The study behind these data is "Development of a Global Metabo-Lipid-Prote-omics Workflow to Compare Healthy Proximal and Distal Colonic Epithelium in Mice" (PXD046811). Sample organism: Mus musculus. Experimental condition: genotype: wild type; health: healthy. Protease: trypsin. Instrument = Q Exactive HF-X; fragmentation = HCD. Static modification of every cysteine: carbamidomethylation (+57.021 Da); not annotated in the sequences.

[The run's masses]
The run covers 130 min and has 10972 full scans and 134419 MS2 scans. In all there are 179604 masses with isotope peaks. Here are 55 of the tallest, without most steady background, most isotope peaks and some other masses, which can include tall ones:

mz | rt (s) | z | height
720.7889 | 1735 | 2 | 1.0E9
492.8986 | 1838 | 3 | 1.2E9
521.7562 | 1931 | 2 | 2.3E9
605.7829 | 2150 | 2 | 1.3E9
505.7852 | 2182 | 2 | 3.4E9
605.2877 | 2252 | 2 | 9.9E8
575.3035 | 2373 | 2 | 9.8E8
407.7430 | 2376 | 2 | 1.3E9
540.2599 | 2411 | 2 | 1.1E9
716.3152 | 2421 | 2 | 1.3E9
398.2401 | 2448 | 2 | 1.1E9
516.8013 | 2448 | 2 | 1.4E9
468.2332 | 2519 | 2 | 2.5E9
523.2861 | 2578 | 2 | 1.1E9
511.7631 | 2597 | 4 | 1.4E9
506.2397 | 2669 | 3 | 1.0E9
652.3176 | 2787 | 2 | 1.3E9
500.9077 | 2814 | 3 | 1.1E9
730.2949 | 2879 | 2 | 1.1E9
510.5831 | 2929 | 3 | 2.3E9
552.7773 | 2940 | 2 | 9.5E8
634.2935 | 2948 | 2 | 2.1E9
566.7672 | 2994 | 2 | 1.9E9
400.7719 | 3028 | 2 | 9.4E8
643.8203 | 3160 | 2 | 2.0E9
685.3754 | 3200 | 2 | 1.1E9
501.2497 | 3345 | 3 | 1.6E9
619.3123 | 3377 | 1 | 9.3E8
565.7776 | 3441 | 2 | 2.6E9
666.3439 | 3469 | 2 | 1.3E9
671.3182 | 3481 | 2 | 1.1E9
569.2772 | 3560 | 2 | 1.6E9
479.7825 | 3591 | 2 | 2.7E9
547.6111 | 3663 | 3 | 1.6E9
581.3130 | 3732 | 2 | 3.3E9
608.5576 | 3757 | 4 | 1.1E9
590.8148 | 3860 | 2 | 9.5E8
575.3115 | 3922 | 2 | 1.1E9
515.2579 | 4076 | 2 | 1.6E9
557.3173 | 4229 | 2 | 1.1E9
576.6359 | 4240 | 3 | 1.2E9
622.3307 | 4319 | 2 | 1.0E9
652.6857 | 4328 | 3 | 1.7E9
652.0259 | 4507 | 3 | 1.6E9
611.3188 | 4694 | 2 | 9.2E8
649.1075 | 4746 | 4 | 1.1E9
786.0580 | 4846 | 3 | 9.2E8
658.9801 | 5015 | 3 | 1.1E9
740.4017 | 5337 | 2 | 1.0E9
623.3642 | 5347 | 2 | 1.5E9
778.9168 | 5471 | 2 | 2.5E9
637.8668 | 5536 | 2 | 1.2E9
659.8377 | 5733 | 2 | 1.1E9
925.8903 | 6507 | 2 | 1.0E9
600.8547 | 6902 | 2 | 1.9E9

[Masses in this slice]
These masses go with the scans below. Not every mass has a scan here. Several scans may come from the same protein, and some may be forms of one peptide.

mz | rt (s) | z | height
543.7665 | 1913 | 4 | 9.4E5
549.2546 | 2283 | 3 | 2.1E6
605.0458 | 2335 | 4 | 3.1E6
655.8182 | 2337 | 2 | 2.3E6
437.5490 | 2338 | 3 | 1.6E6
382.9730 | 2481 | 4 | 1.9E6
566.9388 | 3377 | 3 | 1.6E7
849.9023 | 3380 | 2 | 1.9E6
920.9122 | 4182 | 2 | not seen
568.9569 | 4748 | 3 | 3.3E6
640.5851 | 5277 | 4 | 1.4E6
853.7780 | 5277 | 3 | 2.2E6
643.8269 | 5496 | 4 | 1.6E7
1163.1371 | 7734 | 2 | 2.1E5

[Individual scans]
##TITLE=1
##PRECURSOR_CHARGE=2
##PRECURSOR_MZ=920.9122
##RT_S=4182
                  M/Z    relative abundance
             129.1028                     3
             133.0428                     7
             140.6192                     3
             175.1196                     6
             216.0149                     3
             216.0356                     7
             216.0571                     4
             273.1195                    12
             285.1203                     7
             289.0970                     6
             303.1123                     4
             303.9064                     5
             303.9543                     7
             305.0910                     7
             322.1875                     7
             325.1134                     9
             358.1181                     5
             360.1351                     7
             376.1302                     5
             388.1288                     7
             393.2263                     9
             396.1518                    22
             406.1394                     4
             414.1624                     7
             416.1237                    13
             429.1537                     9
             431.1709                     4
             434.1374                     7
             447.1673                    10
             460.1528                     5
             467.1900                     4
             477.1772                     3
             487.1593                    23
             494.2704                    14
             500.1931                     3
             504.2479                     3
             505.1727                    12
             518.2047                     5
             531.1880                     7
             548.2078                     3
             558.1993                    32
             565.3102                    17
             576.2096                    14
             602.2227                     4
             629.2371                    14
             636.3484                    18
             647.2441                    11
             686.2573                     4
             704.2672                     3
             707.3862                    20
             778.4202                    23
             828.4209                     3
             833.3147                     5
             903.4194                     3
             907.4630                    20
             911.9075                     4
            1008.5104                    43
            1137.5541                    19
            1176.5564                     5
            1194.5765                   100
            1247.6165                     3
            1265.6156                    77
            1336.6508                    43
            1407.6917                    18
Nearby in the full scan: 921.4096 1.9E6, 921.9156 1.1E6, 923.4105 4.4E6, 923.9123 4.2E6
Suggested sequence: ESGCAAAGETEAAAATAFR - very strong
From: Protein FAM177A1 (Fam177a1, Q8BR63)
Peak annotations: 133.0428 (Imm-C(cam)) | 175.1196 (y1) | 289.0970 (internal GCA) | 303.1123 (internal CAA) | 305.0910 (internal SGC) | 322.1875 (y2) | 360.1351 (internal GCAA) | 376.1302 (internal SGCA) | 393.2263 (y3) | 406.1394 (a4) | 416.1237 (b4-18) | 434.1374 (b4) | 477.1772 (a5) | 487.1593 (b5-18) | 494.2704 (y4) | 505.1727 (b5) | 558.1993 (b6-18) | 565.3102 (y5) | 576.2096 (b6) | 629.2371 (b7-18) | 636.3484 (y6) | 647.2441 (b7) | 686.2573 (b8-18) | 704.2672 (b8) | 707.3862 (y7) | 778.4202 (y8) | 833.3147 (b9) | 907.4630 (y9) | 911.9075 (precursor-18^2+) | 1008.5104 (y10) | 1137.5541 (y11) | 1176.5564 (y12-18) | 1194.5765 (y12) | 1247.6165 (y13-18) | 1265.6156 (y13) | 1336.6508 (y14) | 1407.6917 (y15)

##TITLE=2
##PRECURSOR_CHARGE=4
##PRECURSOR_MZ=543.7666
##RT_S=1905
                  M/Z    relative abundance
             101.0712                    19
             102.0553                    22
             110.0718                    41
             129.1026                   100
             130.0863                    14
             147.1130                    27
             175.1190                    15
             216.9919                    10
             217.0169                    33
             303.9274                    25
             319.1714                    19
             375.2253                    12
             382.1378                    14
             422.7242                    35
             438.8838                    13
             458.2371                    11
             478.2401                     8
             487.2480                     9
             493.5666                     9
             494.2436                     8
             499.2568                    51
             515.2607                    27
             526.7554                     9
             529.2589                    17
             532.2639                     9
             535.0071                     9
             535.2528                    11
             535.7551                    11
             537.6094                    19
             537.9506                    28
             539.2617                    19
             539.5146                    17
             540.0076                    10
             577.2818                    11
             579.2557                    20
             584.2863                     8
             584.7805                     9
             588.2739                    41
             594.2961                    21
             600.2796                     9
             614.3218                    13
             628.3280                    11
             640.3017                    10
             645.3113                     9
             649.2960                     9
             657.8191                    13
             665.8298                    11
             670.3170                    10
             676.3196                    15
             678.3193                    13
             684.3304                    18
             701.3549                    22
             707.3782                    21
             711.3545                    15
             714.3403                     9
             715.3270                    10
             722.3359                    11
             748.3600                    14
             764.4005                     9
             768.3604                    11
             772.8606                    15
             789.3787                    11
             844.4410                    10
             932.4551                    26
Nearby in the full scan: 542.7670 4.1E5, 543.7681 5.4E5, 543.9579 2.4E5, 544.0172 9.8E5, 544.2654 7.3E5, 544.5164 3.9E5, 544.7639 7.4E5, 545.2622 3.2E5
Suggested sequence: DGEKVVTESQKEQHSDLDK - very strong
From: Peripherin (Prph, P15331)
Peak annotations: 101.0712 (Imm-Q) | 102.0553 (Imm-E) | 110.0718 (Imm-H) | 129.1026 (y1-18) | 130.0863 (y1-17) | 147.1130 (y1) | 375.2253 (y3) | 438.8838 (y11^3+) | 529.2589 (b5) | 539.2617 (precursor-18^4+) | 539.5146 (precursor-17^4+) | 577.2818 (y5) | 628.3280 (b6) | 649.2960 (y11-17^2+) | 657.8191 (y11^2+) | 665.8298 (b12^2+) | 711.3545 (b7-18) | 714.3403 (y6) | 722.3359 (y12^2+) | 772.8606 (y13^2+) | 789.3787 (b14-18^2+)
Likely also present: DEHLQQYR/2 at m/z 544.76, with 175.1190 (y1) | 382.1378 (b3) | 594.2961 (y4) | 707.3782 (y5) | 844.4410 (y6)

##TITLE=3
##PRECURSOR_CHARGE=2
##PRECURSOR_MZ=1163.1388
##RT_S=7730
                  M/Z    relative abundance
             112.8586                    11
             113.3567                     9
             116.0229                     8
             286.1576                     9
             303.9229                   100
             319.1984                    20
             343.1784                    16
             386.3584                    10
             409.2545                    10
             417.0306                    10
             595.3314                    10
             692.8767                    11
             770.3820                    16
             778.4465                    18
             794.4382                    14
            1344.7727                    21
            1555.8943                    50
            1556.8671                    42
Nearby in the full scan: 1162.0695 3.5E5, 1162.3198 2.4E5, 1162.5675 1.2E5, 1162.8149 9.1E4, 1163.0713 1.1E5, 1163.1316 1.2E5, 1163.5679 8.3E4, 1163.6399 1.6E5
Suggested sequence: VWGIGQEPNPVQLLQAYIATK - strong
From: Tripartite motif-containing protein 14 (Trim14, Q8BVW3)
Peak annotations: 286.1576 (b2) | 319.1984 (y3) | 343.1784 (b3) | 770.3820 (b7) | 778.4465 (y14^2+) | 794.4382 (y7) | 1344.7727 (y12) | 1555.8943 (y14)

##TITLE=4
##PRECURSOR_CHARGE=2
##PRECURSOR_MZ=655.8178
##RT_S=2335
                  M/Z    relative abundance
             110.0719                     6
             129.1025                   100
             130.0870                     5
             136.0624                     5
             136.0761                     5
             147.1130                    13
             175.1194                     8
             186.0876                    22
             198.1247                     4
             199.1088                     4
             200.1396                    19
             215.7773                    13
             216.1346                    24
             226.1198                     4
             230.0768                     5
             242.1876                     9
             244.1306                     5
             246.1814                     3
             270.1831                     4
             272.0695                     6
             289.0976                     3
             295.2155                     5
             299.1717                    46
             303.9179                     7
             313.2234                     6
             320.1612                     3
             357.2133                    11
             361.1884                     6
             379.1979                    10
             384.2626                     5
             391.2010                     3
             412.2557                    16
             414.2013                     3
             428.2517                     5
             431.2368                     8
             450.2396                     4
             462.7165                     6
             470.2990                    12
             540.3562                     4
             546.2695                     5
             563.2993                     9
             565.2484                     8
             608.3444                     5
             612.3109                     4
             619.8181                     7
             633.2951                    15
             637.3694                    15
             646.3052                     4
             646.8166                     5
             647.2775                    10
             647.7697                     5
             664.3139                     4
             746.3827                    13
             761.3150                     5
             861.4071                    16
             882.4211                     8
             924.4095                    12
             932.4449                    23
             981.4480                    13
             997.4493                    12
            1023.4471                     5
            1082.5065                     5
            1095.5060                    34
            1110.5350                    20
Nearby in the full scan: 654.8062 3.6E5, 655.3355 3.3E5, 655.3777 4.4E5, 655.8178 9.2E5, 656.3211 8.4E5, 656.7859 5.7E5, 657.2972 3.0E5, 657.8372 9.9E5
Suggested sequence: SKYADLSDAANR - strong
From: Peripherin (Prph, P15331)
Peak annotations: 136.0761 (Imm-Y) | 175.1194 (y1) | 198.1247 (b2-18) | 199.1088 (b2-17) | 216.1346 (b2) | 361.1884 (b3-18) | 379.1979 (b3) | 431.2368 (y4) | 450.2396 (b4) | 546.2695 (y5) | 612.3109 (y11^2+) | 633.2951 (y6) | 646.8166 (precursor-18^2+) | 746.3827 (y7) | 861.4071 (y8) | 932.4449 (y9) | 1095.5060 (y10)

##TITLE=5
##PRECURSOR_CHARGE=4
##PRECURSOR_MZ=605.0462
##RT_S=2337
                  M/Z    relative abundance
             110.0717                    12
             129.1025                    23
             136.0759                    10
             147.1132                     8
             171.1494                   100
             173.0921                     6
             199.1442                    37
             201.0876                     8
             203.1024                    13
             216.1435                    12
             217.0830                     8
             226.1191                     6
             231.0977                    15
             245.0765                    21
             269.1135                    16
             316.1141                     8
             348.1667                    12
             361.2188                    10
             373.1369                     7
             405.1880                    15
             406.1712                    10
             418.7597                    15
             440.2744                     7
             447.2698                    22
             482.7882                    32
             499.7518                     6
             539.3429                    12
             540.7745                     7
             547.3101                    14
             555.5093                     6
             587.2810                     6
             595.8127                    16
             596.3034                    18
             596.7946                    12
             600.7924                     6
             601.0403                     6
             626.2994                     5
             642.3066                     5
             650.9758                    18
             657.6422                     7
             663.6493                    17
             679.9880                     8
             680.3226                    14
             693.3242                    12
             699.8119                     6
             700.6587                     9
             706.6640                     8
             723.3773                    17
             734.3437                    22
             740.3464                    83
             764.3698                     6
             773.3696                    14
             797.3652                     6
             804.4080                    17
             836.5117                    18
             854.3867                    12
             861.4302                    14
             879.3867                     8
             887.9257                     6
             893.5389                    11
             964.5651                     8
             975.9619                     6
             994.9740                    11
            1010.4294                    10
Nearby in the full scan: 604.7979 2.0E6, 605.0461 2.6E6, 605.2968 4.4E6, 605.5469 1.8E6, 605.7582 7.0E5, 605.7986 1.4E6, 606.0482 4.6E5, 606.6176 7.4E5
Suggested sequence: VVTESQKEQHSDLDKSSIHSY - strong
From: Peripherin (Prph, P15331)
Peak annotations: 110.0717 (Imm-H) | 136.0759 (Imm-Y) | 171.1494 (a2) | 199.1442 (b2) | 269.1135 (y2) | 406.1712 (y3) | 555.5093 (y19^4+) | 600.7924 (precursor-17^4+) | 601.0403 (precursor-17^4+ isotope) | 626.2994 (y11^2+) | 663.6493 (y17^3+) | 693.3242 (y6) | 706.6640 (y18^3+) | 740.3464 (y19^3+) | 773.3696 (y20^3+) | 994.9740 (y17^2+)

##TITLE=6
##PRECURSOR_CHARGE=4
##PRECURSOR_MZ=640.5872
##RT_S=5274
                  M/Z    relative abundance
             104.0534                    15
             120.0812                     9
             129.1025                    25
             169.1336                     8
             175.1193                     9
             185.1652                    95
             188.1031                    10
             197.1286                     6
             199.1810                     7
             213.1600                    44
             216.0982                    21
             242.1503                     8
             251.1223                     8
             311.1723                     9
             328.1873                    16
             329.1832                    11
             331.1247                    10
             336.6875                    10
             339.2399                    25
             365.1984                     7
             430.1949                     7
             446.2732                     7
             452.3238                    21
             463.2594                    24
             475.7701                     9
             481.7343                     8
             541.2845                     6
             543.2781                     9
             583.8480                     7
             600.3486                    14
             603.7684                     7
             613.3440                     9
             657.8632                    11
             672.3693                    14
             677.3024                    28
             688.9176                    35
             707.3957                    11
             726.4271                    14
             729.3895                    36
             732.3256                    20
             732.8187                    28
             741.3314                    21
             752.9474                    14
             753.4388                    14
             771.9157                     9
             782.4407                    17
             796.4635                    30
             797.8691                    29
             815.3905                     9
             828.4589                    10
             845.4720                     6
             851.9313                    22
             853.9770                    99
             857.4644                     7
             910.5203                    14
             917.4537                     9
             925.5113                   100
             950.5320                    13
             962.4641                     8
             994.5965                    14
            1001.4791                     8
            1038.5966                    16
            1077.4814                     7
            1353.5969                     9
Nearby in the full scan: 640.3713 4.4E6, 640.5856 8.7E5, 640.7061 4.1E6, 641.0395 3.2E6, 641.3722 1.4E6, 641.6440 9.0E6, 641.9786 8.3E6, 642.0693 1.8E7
Suggested sequence: RQIQSLMCEVDGLRGTNEALLR - strong
From: a variant or close relative of Peripherin (Prph, P15331)
Peak annotations: 104.0534 (Imm-M) | 175.1193 (y1) | 600.3486 (y11^2+) | 613.3440 (b5) | 657.8632 (y12^2+) | 707.3957 (y13^2+) | 726.4271 (b6) | 771.9157 (y14^2+) | 851.9313 (y15^2+) | 857.4644 (b7) | 917.4537 (y16^2+)
Likely also present: VLDSGAPIKIPVGPETLGR/3 at m/z 640.37, with 213.1600 (b2) | 328.1873 (b3) | 446.2732 (y4) | 543.2781 (b6) | 672.3693 (y6) | 729.3895 (y7) | 828.4589 (y8) | 925.5113 (y9) | 994.5965 (b10) | 1038.5966 (y10)

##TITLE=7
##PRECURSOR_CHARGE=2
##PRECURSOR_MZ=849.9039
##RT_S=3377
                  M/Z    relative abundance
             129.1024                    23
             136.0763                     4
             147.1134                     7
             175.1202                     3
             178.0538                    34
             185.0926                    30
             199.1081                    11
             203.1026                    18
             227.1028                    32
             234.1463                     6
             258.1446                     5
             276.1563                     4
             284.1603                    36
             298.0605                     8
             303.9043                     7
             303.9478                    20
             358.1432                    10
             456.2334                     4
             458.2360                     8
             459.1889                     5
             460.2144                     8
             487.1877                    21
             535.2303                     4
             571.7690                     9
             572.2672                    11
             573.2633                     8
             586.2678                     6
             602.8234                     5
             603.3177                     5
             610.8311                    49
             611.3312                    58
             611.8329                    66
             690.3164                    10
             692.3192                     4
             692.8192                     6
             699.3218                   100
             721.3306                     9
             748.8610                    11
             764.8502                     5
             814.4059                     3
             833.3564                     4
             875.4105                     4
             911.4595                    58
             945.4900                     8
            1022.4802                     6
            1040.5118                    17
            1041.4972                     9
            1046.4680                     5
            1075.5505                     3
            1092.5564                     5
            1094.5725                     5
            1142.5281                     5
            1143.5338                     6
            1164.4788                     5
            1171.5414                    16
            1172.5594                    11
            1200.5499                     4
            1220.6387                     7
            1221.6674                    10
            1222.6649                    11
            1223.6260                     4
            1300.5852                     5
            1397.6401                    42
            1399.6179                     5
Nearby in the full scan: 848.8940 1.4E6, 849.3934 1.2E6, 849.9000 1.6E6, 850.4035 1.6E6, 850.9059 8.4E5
Suggested sequence: TTVPEMEPLQDSHSK - very strong
From: Peripherin (Prph, P15331)
Peak annotations: 129.1024 (y1-18) | 147.1134 (y1) | 185.0926 (b2-18) | 199.1081 (internal PE-28) | 203.1026 (b2) | 227.1028 (internal PE) | 234.1463 (y2) | 284.1603 (b3-18) | 358.1432 (internal PEM) | 456.2334 (y8^2+) | 458.2360 (y4) | 487.1877 (internal PEME) | 573.2633 (y5) | 690.3164 (y12-18^2+) | 699.3218 (y12^2+) | 748.8610 (y13^2+) | 814.4059 (y7) | 911.4595 (y8) | 1171.5414 (y10) | 1300.5852 (y11) | 1397.6401 (y12)

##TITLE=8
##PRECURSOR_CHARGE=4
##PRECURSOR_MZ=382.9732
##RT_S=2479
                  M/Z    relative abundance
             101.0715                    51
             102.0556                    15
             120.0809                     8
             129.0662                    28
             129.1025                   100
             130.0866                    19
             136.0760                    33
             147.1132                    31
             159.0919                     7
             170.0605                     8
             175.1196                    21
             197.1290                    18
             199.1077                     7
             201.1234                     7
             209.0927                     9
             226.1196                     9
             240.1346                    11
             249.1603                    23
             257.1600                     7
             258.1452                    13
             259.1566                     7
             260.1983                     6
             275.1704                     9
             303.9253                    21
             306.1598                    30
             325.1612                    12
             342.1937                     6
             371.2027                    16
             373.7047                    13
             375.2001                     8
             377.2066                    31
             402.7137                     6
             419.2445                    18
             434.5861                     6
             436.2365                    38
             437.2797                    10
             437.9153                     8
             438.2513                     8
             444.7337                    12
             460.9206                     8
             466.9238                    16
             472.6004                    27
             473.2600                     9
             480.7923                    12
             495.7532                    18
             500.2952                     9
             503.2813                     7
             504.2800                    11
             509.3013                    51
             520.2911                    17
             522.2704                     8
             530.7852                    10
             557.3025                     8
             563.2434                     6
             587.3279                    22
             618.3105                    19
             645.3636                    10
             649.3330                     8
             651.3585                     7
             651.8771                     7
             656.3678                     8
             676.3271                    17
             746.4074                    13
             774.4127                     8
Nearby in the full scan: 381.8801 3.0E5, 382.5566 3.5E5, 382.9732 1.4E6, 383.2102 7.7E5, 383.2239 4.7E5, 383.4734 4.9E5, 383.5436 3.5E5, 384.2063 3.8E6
Suggested sequence: INKLNSIKDVEQK - very strong
From: ATP-binding cassette sub-family E member 1 (Abce1, P61222)
Peak annotations: 101.0715 (Imm-Q) | 102.0556 (Imm-E) | 129.1025 (y1-18) | 130.0866 (y1-17) | 147.1132 (y1) | 257.1600 (y2-18) | 258.1452 (y2-17) | 275.1704 (y2) | 373.7047 (y6^2+) | 434.5861 (y11^3+) | 472.6004 (y12^3+) | 503.2813 (y4) | 522.2704 (y9-17^2+) | 530.7852 (y9^2+) | 587.3279 (y10^2+) | 618.3105 (y5) | 746.4074 (y6)

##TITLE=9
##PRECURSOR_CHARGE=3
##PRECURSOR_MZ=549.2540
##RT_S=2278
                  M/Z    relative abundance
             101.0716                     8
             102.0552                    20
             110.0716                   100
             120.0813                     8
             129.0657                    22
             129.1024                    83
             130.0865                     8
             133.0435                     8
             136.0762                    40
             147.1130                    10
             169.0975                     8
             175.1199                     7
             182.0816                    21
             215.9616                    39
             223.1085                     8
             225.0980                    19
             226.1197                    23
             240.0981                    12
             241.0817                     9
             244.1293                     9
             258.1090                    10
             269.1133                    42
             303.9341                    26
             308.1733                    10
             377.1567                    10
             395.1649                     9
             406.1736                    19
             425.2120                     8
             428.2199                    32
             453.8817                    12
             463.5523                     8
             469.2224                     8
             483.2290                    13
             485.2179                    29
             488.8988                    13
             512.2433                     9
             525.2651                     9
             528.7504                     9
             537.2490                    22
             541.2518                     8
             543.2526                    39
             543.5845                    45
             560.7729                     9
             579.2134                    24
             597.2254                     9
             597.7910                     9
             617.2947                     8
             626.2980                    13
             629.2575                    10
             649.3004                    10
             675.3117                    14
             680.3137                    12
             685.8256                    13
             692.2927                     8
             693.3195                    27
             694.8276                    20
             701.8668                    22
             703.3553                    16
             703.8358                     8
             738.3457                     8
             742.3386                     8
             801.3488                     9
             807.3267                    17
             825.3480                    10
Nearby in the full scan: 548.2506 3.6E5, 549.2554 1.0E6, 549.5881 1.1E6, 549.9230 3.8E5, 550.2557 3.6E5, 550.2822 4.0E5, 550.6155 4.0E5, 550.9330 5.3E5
Relative to scan 5, this peptide measures about 771.42 Da lighter. The peaks in common include that scan's y2, y3, y6 and y11^2+.
Suggested sequence: EQHSDLDKSSIHSY - very strong
From: Peripherin (Prph, P15331)
Peak annotations: 101.0716 (Imm-Q) | 102.0552 (a1) | 110.0716 (Imm-H) | 136.0762 (Imm-Y) | 182.0816 (y1) | 225.0980 (internal HS) | 240.0981 (b2-18) | 241.0817 (b2-17) | 244.1293 (internal DK) | 258.1090 (b2) | 269.1133 (y2) | 377.1567 (b3-18) | 395.1649 (b3) | 406.1736 (y3) | 425.2120 (internal SSIH) | 463.5523 (y12^3+) | 525.2651 (y9^2+) | 543.2526 (precursor-18^3+) | 543.5845 (precursor-17^3+) | 579.2134 (b5-18) | 597.2254 (b5) | 617.2947 (y11-18^2+) | 626.2980 (y11^2+) | 675.3117 (y6-18) | 680.3137 (b12-18^2+) | 685.8256 (y12-18^2+) | 692.2927 (b6-18) | 693.3195 (y6) | 694.8276 (y12^2+) | 807.3267 (b7-18) | 825.3480 (b7)

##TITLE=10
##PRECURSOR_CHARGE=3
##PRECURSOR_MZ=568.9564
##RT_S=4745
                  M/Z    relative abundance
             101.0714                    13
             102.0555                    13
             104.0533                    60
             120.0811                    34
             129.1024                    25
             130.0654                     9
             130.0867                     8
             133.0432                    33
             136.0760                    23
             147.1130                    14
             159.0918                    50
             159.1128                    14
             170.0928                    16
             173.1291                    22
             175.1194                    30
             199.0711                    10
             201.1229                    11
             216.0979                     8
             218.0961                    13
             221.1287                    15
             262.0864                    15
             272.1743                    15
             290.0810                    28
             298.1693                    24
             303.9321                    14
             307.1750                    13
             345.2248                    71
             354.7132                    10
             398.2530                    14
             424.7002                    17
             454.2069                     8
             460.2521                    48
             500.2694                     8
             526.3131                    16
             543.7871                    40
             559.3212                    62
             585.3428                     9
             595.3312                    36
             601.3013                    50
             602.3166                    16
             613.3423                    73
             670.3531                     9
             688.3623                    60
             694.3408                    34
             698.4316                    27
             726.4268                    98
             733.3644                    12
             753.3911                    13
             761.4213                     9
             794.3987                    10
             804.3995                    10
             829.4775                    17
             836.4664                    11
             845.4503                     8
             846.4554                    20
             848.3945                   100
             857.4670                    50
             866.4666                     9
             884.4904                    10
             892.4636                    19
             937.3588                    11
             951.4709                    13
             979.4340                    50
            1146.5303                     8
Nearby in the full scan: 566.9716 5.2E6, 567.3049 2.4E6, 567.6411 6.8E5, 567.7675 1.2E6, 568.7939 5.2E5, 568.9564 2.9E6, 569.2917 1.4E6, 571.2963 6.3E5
Relative to scan 6, this peptide measures about 854.47 Da lighter. The peaks in common include scan 6's b5, b6, b7 and y1. Moved by the same mass, divided by the ion's charge: scan 6's y15^2+ to 424.7002 (y7^2+ here).
Suggested sequence: RQIQSLMCEVDGLR - very strong
From: a variant or close relative of Peripherin (Prph, P15331)
Peak annotations: 101.0714 (Imm-Q) | 102.0555 (Imm-E) | 104.0533 (Imm-M) | 133.0432 (Imm-C(cam)) | 173.1291 (internal SL-28) | 175.1194 (y1) | 201.1229 (internal SL) | 216.0979 (internal QS) | 262.0864 (internal CE-28) | 290.0810 (internal CE) | 298.1693 (b5-18^2+) | 307.1750 (b5^2+) | 345.2248 (y3) | 354.7132 (b6-18^2+) | 398.2530 (b3) | 424.7002 (y7^2+) | 460.2521 (y4) | 526.3131 (b4) | 559.3212 (y5) | 595.3312 (b5-18) | 613.3423 (b5) | 670.3531 (y6-18) | 688.3623 (y6) | 698.4316 (a6) | 726.4268 (b6) | 829.4775 (a7) | 848.3945 (y7) | 857.4670 (b7) | 979.4340 (y8)

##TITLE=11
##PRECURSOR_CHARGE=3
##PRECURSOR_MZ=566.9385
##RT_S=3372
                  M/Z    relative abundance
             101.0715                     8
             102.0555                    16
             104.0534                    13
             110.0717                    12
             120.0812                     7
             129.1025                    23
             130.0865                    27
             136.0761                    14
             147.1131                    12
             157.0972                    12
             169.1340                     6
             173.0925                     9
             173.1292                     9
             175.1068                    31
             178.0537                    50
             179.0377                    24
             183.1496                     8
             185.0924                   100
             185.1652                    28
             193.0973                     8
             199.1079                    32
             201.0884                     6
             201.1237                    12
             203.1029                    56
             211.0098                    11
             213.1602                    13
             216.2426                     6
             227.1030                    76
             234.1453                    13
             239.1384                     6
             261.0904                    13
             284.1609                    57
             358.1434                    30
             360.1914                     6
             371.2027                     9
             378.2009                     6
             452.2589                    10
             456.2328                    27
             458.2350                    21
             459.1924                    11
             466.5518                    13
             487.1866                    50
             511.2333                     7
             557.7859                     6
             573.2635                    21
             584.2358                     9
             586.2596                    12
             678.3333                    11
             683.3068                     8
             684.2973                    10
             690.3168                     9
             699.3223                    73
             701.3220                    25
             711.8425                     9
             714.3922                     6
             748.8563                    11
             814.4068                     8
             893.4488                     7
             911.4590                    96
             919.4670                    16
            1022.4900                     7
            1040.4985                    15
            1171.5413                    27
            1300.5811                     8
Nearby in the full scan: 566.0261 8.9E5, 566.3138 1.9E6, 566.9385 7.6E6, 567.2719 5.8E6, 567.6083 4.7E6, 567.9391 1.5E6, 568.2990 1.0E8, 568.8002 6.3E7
Same neutral mass as scan 7, at another charge and at about the same time. Shared peaks include scan 7's y5, y7, y8, y8^2+, y10, y11, y12^2+ and y13^2+.
Suggested sequence: TTVPEMEPLQDSHSK - very strong
From: Peripherin (Prph, P15331)
Peak annotations: 101.0715 (Imm-Q) | 102.0555 (Imm-E) | 104.0534 (Imm-M) | 110.0717 (Imm-H) | 129.1025 (y1-18) | 130.0865 (y1-17) | 147.1131 (y1) | 173.1292 (internal TV-28) | 175.1068 (a2) | 185.0924 (b2-18) | 199.1079 (internal PE-28) | 201.1237 (internal TV) | 203.1029 (b2) | 227.1030 (internal PE) | 234.1453 (y2) | 261.0904 (internal EM) | 284.1609 (b3-18) | 358.1434 (internal PEM) | 371.2027 (y3) | 456.2328 (y8^2+) | 458.2350 (y4) | 466.5518 (y12^3+) | 487.1866 (internal PEME) | 573.2635 (y5) | 584.2358 (internal PEMEP) | 683.3068 (y6-18) | 684.2973 (y6-17) | 690.3168 (y12-18^2+) | 699.3223 (y12^2+) | 701.3220 (y6) | 748.8563 (y13^2+) | 814.4068 (y7) | 893.4488 (y8-18) | 911.4590 (y8) | 1022.4900 (y9-18) | 1040.4985 (y9) | 1171.5413 (y10) | 1300.5811 (y11)

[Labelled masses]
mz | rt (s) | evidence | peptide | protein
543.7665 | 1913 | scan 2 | DGEKVVTESQKEQHSDLDK | Prph
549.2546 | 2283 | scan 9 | EQHSDLDKSSIHSY | Prph
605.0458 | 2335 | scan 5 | VVTESQKEQHSDLDKSSIHSY | Prph
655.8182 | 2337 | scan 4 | SKYADLSDAANR | Prph
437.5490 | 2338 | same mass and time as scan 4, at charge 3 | SKYADLSDAANR | Prph
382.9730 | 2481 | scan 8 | INKLNSIKDVEQK | Abce1
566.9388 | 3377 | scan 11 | TTVPEMEPLQDSHSK | Prph
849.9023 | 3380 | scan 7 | TTVPEMEPLQDSHSK | Prph
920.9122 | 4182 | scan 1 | ESGCAAAGETEAAAATAFR | Fam177a1
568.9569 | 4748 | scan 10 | RQIQSLMCEVDGLR | a variant or close relative of Prph
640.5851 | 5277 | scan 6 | RQIQSLMCEVDGLRGTNEALLR | a variant or close relative of Prph
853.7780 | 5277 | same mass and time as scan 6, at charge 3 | RQIQSLMCEVDGLRGTNEALLR | a variant or close relative of Prph
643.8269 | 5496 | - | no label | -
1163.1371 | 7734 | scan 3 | VWGIGQEPNPVQLLQAYIATK | Trim14

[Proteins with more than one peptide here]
- Scans 2, 4, 5, 6, 7, 9, 10 and 11: 7 peptides of Peripherin (Prph, P15331) or of its close relatives.